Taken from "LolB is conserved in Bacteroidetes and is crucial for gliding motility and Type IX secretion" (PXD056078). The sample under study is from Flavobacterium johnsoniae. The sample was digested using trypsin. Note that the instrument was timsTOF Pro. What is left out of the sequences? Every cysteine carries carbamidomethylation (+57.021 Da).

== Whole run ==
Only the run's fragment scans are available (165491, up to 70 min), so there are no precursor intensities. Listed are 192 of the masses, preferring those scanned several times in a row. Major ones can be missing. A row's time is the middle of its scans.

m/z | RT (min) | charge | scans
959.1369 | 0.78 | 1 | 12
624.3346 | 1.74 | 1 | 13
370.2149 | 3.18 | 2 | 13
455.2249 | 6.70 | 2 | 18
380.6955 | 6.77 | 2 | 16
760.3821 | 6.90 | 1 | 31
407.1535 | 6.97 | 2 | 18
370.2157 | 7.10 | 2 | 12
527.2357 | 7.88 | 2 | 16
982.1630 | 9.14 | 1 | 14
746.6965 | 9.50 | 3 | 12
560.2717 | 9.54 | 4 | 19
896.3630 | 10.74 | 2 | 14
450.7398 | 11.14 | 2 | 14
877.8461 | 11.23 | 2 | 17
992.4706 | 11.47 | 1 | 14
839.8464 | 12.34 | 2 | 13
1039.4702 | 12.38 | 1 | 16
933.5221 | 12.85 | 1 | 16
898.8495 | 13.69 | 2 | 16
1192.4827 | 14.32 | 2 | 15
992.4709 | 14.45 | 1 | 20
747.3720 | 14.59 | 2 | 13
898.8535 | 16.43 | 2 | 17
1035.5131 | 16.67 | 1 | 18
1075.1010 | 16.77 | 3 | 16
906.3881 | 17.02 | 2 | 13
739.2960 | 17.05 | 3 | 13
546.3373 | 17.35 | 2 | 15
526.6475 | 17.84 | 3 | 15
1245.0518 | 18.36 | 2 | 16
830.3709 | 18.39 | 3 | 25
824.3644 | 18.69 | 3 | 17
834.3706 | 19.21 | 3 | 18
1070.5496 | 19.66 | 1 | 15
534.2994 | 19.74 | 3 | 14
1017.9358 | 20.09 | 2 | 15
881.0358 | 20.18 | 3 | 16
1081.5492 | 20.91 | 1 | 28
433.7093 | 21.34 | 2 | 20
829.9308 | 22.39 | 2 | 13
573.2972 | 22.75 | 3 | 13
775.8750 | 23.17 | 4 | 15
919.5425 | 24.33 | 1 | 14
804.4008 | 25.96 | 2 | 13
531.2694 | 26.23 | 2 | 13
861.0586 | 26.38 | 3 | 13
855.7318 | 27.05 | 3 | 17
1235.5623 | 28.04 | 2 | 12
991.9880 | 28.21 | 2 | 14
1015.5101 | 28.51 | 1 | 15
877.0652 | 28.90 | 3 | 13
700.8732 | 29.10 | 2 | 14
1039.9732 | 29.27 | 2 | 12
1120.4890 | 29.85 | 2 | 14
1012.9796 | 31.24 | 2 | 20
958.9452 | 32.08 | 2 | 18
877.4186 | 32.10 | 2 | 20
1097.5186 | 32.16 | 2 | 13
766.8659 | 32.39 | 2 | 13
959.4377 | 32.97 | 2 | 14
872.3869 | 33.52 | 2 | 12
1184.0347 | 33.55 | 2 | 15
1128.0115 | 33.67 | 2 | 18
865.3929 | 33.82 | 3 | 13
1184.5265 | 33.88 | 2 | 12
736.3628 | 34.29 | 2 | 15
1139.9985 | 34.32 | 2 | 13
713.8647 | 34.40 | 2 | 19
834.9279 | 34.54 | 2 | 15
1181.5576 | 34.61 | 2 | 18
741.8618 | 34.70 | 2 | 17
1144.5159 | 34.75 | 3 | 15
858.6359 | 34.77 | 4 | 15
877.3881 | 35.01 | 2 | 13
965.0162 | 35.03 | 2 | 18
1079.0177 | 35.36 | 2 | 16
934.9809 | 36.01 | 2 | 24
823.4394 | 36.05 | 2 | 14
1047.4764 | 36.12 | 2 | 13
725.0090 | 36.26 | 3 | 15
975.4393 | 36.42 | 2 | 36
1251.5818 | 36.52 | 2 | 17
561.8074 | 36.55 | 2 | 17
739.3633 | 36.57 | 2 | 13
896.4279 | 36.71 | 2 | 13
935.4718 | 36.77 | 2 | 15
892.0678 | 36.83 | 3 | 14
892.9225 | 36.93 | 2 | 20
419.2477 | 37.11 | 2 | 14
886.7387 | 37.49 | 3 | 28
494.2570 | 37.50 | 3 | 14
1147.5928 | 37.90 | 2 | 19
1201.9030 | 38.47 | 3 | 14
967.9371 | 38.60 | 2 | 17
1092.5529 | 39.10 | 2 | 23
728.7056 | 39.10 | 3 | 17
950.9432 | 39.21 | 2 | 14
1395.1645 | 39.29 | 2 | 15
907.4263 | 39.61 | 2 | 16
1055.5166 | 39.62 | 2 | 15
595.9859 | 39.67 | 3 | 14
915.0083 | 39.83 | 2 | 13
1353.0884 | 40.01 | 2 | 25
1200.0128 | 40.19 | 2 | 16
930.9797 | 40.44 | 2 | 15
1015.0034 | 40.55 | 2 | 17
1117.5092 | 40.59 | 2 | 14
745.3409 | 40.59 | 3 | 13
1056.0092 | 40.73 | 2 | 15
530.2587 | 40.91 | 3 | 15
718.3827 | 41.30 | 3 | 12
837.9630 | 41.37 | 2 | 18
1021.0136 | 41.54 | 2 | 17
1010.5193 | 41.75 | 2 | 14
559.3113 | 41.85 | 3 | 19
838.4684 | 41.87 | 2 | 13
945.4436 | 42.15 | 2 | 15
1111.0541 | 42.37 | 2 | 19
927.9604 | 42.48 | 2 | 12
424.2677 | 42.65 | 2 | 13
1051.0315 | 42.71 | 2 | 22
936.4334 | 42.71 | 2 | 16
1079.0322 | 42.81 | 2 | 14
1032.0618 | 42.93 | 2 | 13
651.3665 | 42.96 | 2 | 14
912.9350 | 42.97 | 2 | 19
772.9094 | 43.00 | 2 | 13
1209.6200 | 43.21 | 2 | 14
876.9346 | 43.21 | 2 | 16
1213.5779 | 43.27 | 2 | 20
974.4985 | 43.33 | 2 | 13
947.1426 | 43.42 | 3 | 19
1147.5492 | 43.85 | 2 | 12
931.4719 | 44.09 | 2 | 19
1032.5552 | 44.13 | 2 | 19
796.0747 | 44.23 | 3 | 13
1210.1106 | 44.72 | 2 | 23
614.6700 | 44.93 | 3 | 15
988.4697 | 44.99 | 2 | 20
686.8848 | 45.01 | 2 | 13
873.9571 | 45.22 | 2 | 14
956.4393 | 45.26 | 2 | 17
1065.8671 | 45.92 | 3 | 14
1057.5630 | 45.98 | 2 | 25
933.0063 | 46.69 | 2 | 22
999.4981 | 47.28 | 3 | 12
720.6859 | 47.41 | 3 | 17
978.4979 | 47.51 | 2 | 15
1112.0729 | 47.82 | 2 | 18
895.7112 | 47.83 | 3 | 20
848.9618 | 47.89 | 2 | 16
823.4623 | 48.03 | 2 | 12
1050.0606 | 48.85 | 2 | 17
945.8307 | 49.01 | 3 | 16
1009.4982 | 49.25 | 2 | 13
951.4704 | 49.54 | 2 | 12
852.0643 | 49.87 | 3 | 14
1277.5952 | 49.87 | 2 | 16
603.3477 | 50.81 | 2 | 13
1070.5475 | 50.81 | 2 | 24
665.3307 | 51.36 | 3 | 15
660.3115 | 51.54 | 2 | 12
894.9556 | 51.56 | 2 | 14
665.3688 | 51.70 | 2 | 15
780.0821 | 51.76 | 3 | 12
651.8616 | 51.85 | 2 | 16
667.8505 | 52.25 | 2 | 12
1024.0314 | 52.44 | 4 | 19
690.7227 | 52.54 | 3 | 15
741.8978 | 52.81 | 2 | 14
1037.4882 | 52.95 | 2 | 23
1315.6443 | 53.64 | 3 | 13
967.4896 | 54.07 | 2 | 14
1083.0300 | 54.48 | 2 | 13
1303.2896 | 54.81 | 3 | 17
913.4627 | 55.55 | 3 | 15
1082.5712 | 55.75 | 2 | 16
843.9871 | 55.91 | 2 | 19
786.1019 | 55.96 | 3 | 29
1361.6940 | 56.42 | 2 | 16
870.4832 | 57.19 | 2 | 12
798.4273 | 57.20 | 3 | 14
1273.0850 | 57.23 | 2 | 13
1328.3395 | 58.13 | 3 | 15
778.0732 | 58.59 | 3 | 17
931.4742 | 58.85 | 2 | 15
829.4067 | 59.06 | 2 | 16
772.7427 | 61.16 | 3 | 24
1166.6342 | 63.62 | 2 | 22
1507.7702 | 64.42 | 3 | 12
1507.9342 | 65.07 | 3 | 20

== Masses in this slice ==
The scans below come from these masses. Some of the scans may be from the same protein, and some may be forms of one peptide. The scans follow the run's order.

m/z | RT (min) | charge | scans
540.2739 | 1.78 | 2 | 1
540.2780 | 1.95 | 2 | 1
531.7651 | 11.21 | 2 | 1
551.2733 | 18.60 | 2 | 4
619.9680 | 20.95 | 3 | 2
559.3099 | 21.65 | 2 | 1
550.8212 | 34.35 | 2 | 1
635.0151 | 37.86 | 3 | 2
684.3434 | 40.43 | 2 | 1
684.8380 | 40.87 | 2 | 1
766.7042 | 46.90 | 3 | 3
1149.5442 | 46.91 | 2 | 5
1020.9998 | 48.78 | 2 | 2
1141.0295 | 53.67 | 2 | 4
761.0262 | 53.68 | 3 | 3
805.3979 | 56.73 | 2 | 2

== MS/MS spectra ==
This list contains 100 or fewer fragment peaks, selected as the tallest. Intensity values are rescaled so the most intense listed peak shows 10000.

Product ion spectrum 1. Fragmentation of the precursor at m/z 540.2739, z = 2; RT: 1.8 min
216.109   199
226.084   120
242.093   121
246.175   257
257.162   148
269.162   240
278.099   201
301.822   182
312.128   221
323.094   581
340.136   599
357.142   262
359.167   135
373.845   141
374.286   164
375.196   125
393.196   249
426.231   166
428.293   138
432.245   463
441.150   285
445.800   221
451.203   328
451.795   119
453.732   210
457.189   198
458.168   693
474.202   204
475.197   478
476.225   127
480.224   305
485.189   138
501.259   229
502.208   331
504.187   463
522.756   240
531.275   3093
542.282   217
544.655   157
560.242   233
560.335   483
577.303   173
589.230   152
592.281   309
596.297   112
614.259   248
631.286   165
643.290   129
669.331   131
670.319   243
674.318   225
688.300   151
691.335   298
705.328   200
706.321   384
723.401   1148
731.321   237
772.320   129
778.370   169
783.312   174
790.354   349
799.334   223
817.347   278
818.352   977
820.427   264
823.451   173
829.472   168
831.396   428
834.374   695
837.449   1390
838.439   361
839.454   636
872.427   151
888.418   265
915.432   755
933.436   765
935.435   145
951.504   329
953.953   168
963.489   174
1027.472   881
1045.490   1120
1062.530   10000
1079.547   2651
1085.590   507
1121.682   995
Fragment annotation:
ion	m/z
y4	432.245
y5	560.335
y6	723.401
y7	837.449
y8	951.504
b6	705.328
b7	834.374
b8	933.436
y7-NH3	820.427
b2-NH3	226.084
b4-H2O	502.208
b5-NH3	631.286
b6-NH3	688.300
b7-NH3	817.347
b8-H2O	915.432
parent-H2O++	531.275
parent	1079.547
Top candidate: QNNYKGEVK, 0.99

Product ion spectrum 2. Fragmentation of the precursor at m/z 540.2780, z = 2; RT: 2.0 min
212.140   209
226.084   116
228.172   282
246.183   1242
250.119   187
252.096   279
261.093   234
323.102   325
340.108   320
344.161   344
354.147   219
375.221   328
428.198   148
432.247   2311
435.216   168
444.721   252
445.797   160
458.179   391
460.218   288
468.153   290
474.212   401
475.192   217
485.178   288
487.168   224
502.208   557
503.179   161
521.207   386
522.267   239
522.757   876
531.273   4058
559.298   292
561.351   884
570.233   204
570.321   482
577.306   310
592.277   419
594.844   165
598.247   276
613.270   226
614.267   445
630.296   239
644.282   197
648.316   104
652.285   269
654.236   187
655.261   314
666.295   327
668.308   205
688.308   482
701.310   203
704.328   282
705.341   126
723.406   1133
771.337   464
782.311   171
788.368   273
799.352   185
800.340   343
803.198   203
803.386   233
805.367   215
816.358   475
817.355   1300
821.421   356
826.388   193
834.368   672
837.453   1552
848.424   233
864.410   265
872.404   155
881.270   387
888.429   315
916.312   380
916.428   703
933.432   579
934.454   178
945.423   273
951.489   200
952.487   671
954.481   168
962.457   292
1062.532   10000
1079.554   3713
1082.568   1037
The same precursor as scan 1 and at about the same time. Shared peaks include that scan's b6, b7, b8, y4, y6, y7 and y8.
Fragment annotation:
ion	m/z
y2	246.183
y3	375.221
y4	432.247
y6	723.406
y7	837.453
y8	951.489
b5	648.316
b6	705.341
b7	834.368
b8	933.432
y2-H2O	228.172
y8-NH3	934.454
b2-NH3	226.084
b4-H2O	502.208
b4-NH3	503.179
b5-H2O	630.296
b6-NH3	688.308
b6-H2O++	344.161
b7-H2O	816.358
b7-NH3	817.355
b8-NH3	916.428
parent-H2O++	531.273
parent	1079.554
Top candidate: QNNYKGEVK, 0.99

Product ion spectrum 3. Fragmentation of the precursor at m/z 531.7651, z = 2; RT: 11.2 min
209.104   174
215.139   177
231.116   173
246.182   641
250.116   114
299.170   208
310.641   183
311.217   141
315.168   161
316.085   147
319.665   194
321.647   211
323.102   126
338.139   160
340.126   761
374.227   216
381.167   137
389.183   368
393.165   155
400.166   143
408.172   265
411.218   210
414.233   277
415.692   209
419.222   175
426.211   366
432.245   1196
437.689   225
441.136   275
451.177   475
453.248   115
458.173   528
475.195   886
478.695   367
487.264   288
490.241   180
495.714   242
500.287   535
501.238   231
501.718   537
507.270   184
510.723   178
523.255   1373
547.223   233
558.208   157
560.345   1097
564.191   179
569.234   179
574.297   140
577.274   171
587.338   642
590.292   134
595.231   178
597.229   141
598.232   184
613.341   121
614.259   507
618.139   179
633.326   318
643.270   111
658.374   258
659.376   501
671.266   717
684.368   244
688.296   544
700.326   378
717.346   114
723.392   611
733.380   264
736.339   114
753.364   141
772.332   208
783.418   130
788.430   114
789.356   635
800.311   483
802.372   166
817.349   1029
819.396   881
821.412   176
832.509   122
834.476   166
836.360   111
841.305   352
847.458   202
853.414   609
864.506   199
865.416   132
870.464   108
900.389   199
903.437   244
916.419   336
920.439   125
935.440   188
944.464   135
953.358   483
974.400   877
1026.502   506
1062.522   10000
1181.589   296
Compared with scan 1, the neutral mass is about 17.02 Da lighter. The peaks in common include that scan's y4 and y5. Shifted by that mass: scan 1's b6 to 688.296, b7 to 817.349, b8 to 916.419.
Fragment annotation:
ion	m/z
y2	246.182
y4	432.245
y5	560.345
y7++	419.222
b3	340.126
b6	688.296
b7	817.349
b8	916.419
y4-H2O	414.233
b3-NH3	323.102
b5-NH3	614.259
b7-NH3	800.311
b7-H2O++	400.166
a7	789.356
parent-NH3++	523.255
parent	1062.522
internal KGE	315.168
Top candidate: [-17.0265]-QNNYKGEVK, 0.99

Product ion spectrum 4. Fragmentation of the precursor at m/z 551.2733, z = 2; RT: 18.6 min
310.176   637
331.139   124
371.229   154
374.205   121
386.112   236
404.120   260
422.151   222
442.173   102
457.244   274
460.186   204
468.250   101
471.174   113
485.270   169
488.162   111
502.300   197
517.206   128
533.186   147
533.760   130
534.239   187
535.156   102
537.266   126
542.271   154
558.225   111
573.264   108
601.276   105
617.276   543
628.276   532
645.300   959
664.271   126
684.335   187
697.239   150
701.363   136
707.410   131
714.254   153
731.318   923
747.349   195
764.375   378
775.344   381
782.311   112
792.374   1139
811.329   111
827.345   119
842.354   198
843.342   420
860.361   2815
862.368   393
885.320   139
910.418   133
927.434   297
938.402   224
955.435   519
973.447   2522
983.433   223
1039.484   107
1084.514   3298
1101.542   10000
Fragment annotation:
ion	m/z
y2	310.176
y3	457.244
y4	617.276
y5	731.318
y6	860.361
y7	973.447
b3	371.229
b4	485.270
b5	645.300
b6	792.374
b7	955.435
y6-H2O	842.354
y6-NH3	843.342
b4-NH3	468.250
b5-NH3	628.276
b6-NH3	775.344
b7-NH3	938.402
a6	764.375
a7	927.434
parent-H2O++	542.271
parent	1101.542
internal NCF	422.151
internal LENC	517.206
Top candidate: KLENCFYK, 0.99

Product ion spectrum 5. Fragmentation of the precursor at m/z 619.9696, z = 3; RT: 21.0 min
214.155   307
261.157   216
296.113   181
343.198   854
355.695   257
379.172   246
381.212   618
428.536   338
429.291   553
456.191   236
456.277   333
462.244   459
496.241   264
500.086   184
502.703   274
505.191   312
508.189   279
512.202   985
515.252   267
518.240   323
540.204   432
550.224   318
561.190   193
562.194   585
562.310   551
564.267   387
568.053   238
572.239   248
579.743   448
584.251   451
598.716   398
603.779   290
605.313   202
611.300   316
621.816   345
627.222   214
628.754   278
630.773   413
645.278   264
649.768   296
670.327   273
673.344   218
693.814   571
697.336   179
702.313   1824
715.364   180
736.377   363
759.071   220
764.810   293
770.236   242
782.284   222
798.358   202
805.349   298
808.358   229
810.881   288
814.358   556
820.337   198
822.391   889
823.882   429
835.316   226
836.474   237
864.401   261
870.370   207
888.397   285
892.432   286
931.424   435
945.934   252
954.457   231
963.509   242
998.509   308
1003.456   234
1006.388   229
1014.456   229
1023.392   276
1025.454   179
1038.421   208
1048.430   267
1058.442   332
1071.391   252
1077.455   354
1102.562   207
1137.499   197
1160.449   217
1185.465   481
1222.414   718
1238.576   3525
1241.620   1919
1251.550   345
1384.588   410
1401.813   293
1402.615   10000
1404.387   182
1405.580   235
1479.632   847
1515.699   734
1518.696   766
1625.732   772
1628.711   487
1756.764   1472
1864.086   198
Fragment annotation:
ion	m/z
y3	381.212
y4	496.241
y12	1402.615
y13	1515.699
b3	343.198
y7-NH3	870.370
internal PGSH	379.172
Top candidate: TIQIPGSHHYNNDYAK, 0.90

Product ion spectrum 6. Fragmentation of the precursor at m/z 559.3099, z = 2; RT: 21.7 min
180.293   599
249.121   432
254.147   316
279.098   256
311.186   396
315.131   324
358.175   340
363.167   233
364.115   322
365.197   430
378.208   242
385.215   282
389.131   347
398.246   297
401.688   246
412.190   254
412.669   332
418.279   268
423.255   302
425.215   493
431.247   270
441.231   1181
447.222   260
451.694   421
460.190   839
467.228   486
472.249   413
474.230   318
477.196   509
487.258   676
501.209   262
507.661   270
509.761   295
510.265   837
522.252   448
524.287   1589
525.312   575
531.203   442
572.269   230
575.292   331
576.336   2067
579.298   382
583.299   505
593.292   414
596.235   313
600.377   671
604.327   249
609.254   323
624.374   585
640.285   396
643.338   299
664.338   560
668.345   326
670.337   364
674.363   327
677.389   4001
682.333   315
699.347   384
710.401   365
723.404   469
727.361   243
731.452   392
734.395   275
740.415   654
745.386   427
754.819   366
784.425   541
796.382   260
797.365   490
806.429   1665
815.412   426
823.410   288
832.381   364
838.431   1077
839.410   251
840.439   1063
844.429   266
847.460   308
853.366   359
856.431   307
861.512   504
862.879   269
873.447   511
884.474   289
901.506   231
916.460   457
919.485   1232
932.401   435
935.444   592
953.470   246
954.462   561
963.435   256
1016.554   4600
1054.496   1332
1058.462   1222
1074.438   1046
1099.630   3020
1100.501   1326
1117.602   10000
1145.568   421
Fragment annotation:
ion	m/z
y6	576.336
y7	677.389
y8	806.429
y10	1016.554
b4	441.231
b9	884.474
y9-H2O	901.506
b7-H2O	682.333
Top candidate: TPIETSAAISK, 0.50 or TPLETSAAISK, 0.50
Mass alone cannot separate the I and L versions.

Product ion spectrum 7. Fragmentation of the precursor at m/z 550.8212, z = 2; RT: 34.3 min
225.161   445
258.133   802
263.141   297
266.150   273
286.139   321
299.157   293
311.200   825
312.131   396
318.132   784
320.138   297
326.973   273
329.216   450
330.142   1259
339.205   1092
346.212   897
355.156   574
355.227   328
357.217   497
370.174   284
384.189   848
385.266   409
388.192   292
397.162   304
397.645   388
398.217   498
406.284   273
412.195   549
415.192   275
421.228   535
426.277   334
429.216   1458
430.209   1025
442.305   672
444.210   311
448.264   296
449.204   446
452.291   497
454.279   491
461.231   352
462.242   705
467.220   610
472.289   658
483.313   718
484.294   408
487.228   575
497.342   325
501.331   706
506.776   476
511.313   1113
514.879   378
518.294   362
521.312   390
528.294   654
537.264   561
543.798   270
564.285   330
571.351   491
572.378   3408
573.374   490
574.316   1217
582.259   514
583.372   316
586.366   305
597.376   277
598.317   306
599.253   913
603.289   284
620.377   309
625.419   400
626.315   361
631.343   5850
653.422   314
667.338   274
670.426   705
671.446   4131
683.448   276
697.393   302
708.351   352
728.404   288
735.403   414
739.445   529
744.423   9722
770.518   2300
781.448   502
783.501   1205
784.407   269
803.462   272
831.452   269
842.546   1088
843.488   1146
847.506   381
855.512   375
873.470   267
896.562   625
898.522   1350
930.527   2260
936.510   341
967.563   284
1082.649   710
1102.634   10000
Fragment annotation:
ion	m/z
y3	346.212
y4	461.231
y5	574.316
y6	631.343
y7	744.423
y8	843.488
y9	930.527
b4	357.217
y4-NH3	444.210
b4-H2O	339.205
b5-H2O	452.291
b10-H2O	936.510
a4	329.216
internal GLD	286.139
Top candidate: GISVIGLDAQK, 0.99
Probably co-isolated: GSNAVVAQLIK (2+, m/z 550.32): b4 330.142, y5 572.378, y6 671.446, y7 770.518

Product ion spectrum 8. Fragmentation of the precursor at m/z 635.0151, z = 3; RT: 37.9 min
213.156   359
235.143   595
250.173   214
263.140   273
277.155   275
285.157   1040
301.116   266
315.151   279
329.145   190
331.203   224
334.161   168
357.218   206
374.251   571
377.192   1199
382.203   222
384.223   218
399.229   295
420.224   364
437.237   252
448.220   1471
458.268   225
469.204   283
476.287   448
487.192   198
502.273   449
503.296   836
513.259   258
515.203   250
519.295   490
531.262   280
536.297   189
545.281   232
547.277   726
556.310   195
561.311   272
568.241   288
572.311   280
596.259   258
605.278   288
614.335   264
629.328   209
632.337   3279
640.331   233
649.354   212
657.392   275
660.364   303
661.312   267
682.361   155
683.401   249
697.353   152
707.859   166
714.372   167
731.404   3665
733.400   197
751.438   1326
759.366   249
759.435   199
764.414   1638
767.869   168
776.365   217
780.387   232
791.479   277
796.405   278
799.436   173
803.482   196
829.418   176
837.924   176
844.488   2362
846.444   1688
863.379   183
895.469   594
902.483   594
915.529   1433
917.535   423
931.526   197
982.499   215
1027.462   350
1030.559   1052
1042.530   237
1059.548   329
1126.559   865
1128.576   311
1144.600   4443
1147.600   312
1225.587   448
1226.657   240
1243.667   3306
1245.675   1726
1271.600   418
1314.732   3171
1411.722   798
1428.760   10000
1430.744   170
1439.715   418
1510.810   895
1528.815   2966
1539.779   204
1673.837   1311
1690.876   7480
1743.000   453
Fragment annotation:
ion	m/z
y3	374.251
y4	503.296
y5	632.337
y6	731.404
y7	844.488
y8	915.529
y8++	458.268
y9	1030.559
y10	1144.600
y11	1243.667
y13	1428.760
y14++	764.414
y15	1690.876
y16++	902.483
b2	213.156
b6	660.364
b7	759.435
b10	1059.548
y5-H2O	614.335
y6-NH3	714.372
y13-NH3	1411.722
y15-NH3	1673.837
b5-NH3	572.311
b10-NH3	1042.530
internal YV-CO	235.143
internal YV	263.140
internal IY	277.155
internal VNA	285.157
internal NDA	301.116
internal VND	329.145
internal VNAV	384.223
internal YVNA	448.220
Top candidate: VIYVNAVNDALVEEAKR, 0.99

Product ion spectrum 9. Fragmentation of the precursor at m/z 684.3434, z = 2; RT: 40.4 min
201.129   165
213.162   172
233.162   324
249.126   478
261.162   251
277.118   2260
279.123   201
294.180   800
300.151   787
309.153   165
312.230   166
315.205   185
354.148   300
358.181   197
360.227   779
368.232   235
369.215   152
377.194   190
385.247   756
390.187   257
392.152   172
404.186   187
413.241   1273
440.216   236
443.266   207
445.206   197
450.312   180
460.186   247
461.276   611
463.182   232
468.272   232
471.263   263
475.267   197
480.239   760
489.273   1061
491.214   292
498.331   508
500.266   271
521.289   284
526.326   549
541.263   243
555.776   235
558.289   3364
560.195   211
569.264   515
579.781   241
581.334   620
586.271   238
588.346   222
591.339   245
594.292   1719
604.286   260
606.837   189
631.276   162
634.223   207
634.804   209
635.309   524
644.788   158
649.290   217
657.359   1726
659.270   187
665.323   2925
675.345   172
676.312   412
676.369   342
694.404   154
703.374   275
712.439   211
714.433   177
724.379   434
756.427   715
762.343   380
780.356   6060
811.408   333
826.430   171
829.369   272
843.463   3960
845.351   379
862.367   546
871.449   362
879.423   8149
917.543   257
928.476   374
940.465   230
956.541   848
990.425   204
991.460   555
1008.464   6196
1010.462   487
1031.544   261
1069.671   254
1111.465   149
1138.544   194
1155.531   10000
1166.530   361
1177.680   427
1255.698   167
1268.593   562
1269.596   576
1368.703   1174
Fragment annotation:
ion	m/z
y2	294.180
y4	480.239
y5	594.292
y6	665.323
y7	780.356
y8	879.423
y8++	440.216
y9	1008.464
y10	1155.531
y11	1268.593
y11++	634.804
b2	213.162
b3	360.227
b4	489.273
b5	588.346
b6	703.374
y7-H2O	762.343
y10-H2O++	569.264
b4-H2O	471.263
a4	461.276
parent-H2O++	675.345
internal FE-CO	249.126
internal LF	261.162
internal FE	277.118
internal FEVD	491.214
y11 isotope	1269.596
Top candidate: VLFEVDANGEFK, 0.99
Probably co-isolated: LGELLSVVPAENK (2+, m/z 684.89): b4 413.241, b5 526.326, y5 558.289, y6 657.359, y7 756.427, y8 843.463, y9 956.541, y12 1255.698

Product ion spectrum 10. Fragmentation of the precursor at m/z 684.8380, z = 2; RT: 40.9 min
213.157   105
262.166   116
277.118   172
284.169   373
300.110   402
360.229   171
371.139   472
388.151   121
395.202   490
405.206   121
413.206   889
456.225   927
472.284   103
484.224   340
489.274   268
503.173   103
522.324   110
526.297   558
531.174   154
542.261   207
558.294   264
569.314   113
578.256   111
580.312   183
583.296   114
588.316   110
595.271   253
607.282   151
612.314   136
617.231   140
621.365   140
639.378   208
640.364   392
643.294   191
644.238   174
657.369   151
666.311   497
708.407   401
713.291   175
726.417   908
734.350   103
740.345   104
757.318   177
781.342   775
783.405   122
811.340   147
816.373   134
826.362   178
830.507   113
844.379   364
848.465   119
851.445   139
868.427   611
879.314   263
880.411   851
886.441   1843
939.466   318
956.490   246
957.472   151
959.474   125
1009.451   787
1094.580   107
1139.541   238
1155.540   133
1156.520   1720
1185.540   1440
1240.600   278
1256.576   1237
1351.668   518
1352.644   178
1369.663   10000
Relative to scan 9, this peptide measures about 0.99 Da heavier. Shared peaks include that scan's b2, b3 and b4. Shifted by that mass: scan 9's y5 to 595.271, y6 to 666.311, y7 to 781.342, y8 to 880.411, y9 to 1009.451.
Fragment annotation:
ion	m/z
y5	595.271
y6	666.311
y7	781.342
y8	880.411
y9	1009.451
y10	1156.520
b2	213.157
b3	360.229
b4	489.274
y5-NH3	578.256
Top candidate: VLFEVDAN[+0.9840]GEFK, 0.85

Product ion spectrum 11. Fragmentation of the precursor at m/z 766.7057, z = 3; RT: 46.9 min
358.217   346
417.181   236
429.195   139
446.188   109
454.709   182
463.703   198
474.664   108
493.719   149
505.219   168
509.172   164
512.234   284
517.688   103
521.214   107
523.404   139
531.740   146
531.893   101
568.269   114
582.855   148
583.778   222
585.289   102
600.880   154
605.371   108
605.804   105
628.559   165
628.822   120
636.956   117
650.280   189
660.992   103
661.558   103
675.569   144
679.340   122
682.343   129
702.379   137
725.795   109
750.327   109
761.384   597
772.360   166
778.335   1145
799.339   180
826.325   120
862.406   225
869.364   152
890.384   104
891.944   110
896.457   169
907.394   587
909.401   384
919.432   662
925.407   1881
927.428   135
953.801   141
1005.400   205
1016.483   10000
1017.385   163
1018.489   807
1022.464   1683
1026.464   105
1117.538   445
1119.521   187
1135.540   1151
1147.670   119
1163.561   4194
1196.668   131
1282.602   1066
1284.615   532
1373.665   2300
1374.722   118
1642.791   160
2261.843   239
Fragment annotation:
ion	m/z
y6	702.379
y7	862.406
y8	919.432
y9	1016.483
y10	1163.561
b6	650.280
b7	778.335
b8	925.407
b9	1022.464
b10	1135.540
b11	1282.602
b4-NH3	417.181
b8-H2O	907.394
b10-H2O	1117.538
internal TSEQ	446.188
Top candidate: QGFTSEQFPIFPGCENLQAK, 0.90

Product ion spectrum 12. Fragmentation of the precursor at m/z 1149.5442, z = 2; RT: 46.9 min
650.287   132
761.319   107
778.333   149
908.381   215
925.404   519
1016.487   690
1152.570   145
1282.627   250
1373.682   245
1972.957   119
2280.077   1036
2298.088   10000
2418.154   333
Same neutral mass as scan 11, at another charge and at about the same time. Recurring here: scan 11's b6, b7, b8, b11 and y9.
Fragment annotation:
ion	m/z
y9	1016.487
y12	1373.682
b6	650.287
b7	778.333
b8	925.404
b11	1282.627
b7-NH3	761.319
b8-NH3	908.381
parent	2298.088
Top candidate: QGFTSEQFPIFPGCENLQAK, 0.60

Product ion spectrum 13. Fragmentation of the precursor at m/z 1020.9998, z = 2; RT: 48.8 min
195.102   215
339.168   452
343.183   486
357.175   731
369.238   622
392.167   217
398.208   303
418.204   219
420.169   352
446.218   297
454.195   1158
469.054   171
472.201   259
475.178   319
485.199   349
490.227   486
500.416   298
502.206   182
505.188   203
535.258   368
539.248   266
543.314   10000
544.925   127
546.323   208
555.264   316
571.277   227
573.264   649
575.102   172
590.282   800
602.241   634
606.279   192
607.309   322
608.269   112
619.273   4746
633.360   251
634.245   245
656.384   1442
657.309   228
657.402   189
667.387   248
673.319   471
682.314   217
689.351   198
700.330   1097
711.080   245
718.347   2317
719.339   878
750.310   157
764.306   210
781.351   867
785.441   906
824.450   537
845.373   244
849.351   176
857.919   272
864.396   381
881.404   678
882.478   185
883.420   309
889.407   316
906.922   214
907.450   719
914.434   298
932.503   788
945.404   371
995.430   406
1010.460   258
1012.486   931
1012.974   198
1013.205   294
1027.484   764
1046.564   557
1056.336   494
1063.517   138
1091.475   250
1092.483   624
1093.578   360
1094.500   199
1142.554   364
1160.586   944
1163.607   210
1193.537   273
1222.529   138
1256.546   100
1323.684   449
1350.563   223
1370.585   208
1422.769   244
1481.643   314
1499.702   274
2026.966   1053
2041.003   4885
Fragment annotation:
ion	m/z
y5	543.314
y7	785.441
y8	932.503
y9	1046.564
y10	1160.586
y11	1323.684
b3	357.175
b4	472.201
b5	619.273
b6	718.347
b7	881.404
b8	995.430
b10	1256.546
b3-H2O	339.168
b4-H2O	454.195
b5-NH3	602.241
b6-H2O	700.330
b9-H2O	1091.475
b9-NH3	1092.483
b12-NH3	1481.643
parent-NH3++	1012.486
parent	2041.003
internal VQDF	490.227
Top candidate: EVQDFVYNNFEIPADLK, 0.99

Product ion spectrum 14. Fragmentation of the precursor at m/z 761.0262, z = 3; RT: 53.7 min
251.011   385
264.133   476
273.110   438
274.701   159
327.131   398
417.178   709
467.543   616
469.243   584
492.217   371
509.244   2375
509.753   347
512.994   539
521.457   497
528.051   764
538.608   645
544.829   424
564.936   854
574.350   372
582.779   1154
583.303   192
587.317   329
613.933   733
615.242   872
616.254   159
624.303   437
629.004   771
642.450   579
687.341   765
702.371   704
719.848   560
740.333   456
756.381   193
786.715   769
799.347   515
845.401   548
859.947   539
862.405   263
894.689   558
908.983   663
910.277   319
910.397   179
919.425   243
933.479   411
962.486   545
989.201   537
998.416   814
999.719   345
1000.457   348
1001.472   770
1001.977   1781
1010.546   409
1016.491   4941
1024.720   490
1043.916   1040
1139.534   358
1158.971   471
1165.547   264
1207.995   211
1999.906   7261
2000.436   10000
Compared with scan 11, the neutral mass is about 17.04 Da lighter. The peaks in common include scan 11's y6, y7, y8 and y9.
Fragment annotation:
ion	m/z
y6	702.371
y7	862.405
y8	919.425
y9	1016.491
y12++	687.341
b4	417.178
b6-H2O	615.242
Top candidate: [-17.0265]-QGFTSEQFPIFPGCENLQAK, 0.90

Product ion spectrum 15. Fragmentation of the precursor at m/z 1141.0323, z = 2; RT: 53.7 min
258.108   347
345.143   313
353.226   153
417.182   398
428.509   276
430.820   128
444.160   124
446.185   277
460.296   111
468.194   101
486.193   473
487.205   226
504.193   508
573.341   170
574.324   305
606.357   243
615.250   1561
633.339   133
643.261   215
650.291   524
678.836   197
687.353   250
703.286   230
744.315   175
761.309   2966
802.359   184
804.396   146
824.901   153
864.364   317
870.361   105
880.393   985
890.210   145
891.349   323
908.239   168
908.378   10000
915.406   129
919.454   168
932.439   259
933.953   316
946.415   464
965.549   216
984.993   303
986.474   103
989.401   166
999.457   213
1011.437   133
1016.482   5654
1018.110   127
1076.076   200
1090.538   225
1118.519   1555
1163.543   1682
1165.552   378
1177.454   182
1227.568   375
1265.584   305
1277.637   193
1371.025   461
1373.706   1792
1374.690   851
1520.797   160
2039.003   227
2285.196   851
Same neutral mass as scan 14, at another charge and at about the same time. The peaks in common include that scan's b4, y9 and y12++.
Fragment annotation:
ion	m/z
y5	573.341
y9	1016.482
y10	1163.543
y12	1373.706
y12++	687.353
y14++	824.901
b4	417.182
b7	761.309
b8	908.378
b10	1118.519
b11	1265.584
y9-NH3	999.457
y12-NH3++	678.836
b5-H2O	486.193
b6-H2O	615.250
b8-NH3	891.349
internal EQ	258.108
internal SEQ	345.143
internal TSEQ	446.185
Top candidate: [-17.0265]-QGFTSEQFPIFPGCENLQAK, 0.90

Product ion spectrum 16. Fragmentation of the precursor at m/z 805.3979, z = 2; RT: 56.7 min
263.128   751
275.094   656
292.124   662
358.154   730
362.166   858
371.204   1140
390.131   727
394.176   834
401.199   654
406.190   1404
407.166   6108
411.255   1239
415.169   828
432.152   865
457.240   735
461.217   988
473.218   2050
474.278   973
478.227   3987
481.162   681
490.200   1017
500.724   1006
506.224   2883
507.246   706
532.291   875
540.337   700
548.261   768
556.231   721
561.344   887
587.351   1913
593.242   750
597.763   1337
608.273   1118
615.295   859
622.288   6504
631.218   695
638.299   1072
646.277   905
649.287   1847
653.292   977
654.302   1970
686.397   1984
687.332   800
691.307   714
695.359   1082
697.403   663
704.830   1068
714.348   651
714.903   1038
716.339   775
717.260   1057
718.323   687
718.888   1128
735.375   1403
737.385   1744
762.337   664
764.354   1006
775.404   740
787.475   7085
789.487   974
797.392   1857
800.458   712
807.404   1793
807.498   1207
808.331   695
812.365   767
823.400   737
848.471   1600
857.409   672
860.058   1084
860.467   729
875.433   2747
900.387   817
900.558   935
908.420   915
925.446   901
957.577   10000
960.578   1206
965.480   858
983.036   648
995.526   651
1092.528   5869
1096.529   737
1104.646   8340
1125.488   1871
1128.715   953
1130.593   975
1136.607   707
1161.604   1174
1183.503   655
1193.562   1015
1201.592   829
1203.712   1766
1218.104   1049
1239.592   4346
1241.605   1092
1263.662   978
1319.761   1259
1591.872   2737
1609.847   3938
Fragment annotation:
ion	m/z
y5	622.288
y6	735.375
y7	848.471
y9	1092.528
y10	1239.592
b3	371.204
b6	762.337
b7	875.433
y11-NH3++	704.830
b5-H2O	615.295
b7-H2O	857.409
Top candidate: LAWFDELLDTQMK, 0.90
Probably co-isolated: YQDVFGLTVLDLAR (2+, m/z 805.43): b4 506.224, y5 587.351, b5 653.292, y7 787.475, b7 823.400, y8 900.558, y9 957.577, y10 1104.646, b10 1136.607, y11 1203.712

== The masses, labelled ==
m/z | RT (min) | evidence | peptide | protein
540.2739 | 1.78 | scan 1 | QNNYKGEVK | remB
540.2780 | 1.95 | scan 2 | QNNYKGEVK | remB
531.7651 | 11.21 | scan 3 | [-17.0265]-QNNYKGEVK | remB
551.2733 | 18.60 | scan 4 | KLENCFYK | remB
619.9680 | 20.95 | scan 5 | TIQIPGSHHYNNDYAK | Type IV secretory pathway, VirJ component (A0A1M5N351)
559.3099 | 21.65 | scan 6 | TPIETSAAISK (I or L uncertain) | Type IV secretory pathway, VirJ component (A0A1M5N351)
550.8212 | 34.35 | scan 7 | GISVIGLDAQK | Type IV secretory pathway, VirJ component (A0A1M5N351)
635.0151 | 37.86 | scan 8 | VIYVNAVNDALVEEAKR | remB
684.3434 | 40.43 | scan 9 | VLFEVDANGEFK | remB
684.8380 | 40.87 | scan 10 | VLFEVDAN[+0.9840]GEFK | remB
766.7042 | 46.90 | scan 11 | QGFTSEQFPIFPGCENLQAK | remB
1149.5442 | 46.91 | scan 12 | QGFTSEQFPIFPGCENLQAK (uncertain) | remB, if the peptide is right
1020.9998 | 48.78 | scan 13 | EVQDFVYNNFEIPADLK | remB
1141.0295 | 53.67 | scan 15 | [-17.0265]-QGFTSEQFPIFPGCENLQAK | remB
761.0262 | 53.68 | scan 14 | [-17.0265]-QGFTSEQFPIFPGCENLQAK | remB
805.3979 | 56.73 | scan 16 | LAWFDELLDTQMK | SnoaL-like domain-containing protein (A5FK93)

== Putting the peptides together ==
- Scans 1, 2, 3, 4, 8, 9, 10, 11, 13, 14 and 15: 6 peptides of RemB (remB, A5FJC9). These scans cover residues 24-106 of its 702 residues. Scan 12 may belong here too.
- Scans 5, 6 and 7: 3 peptides of Type IV secretory pathway, VirJ component (SAMN05444388_104401, A0A1M5N351). These scans cover residues 315-325, 332-342 and 451-466 of its 476 residues.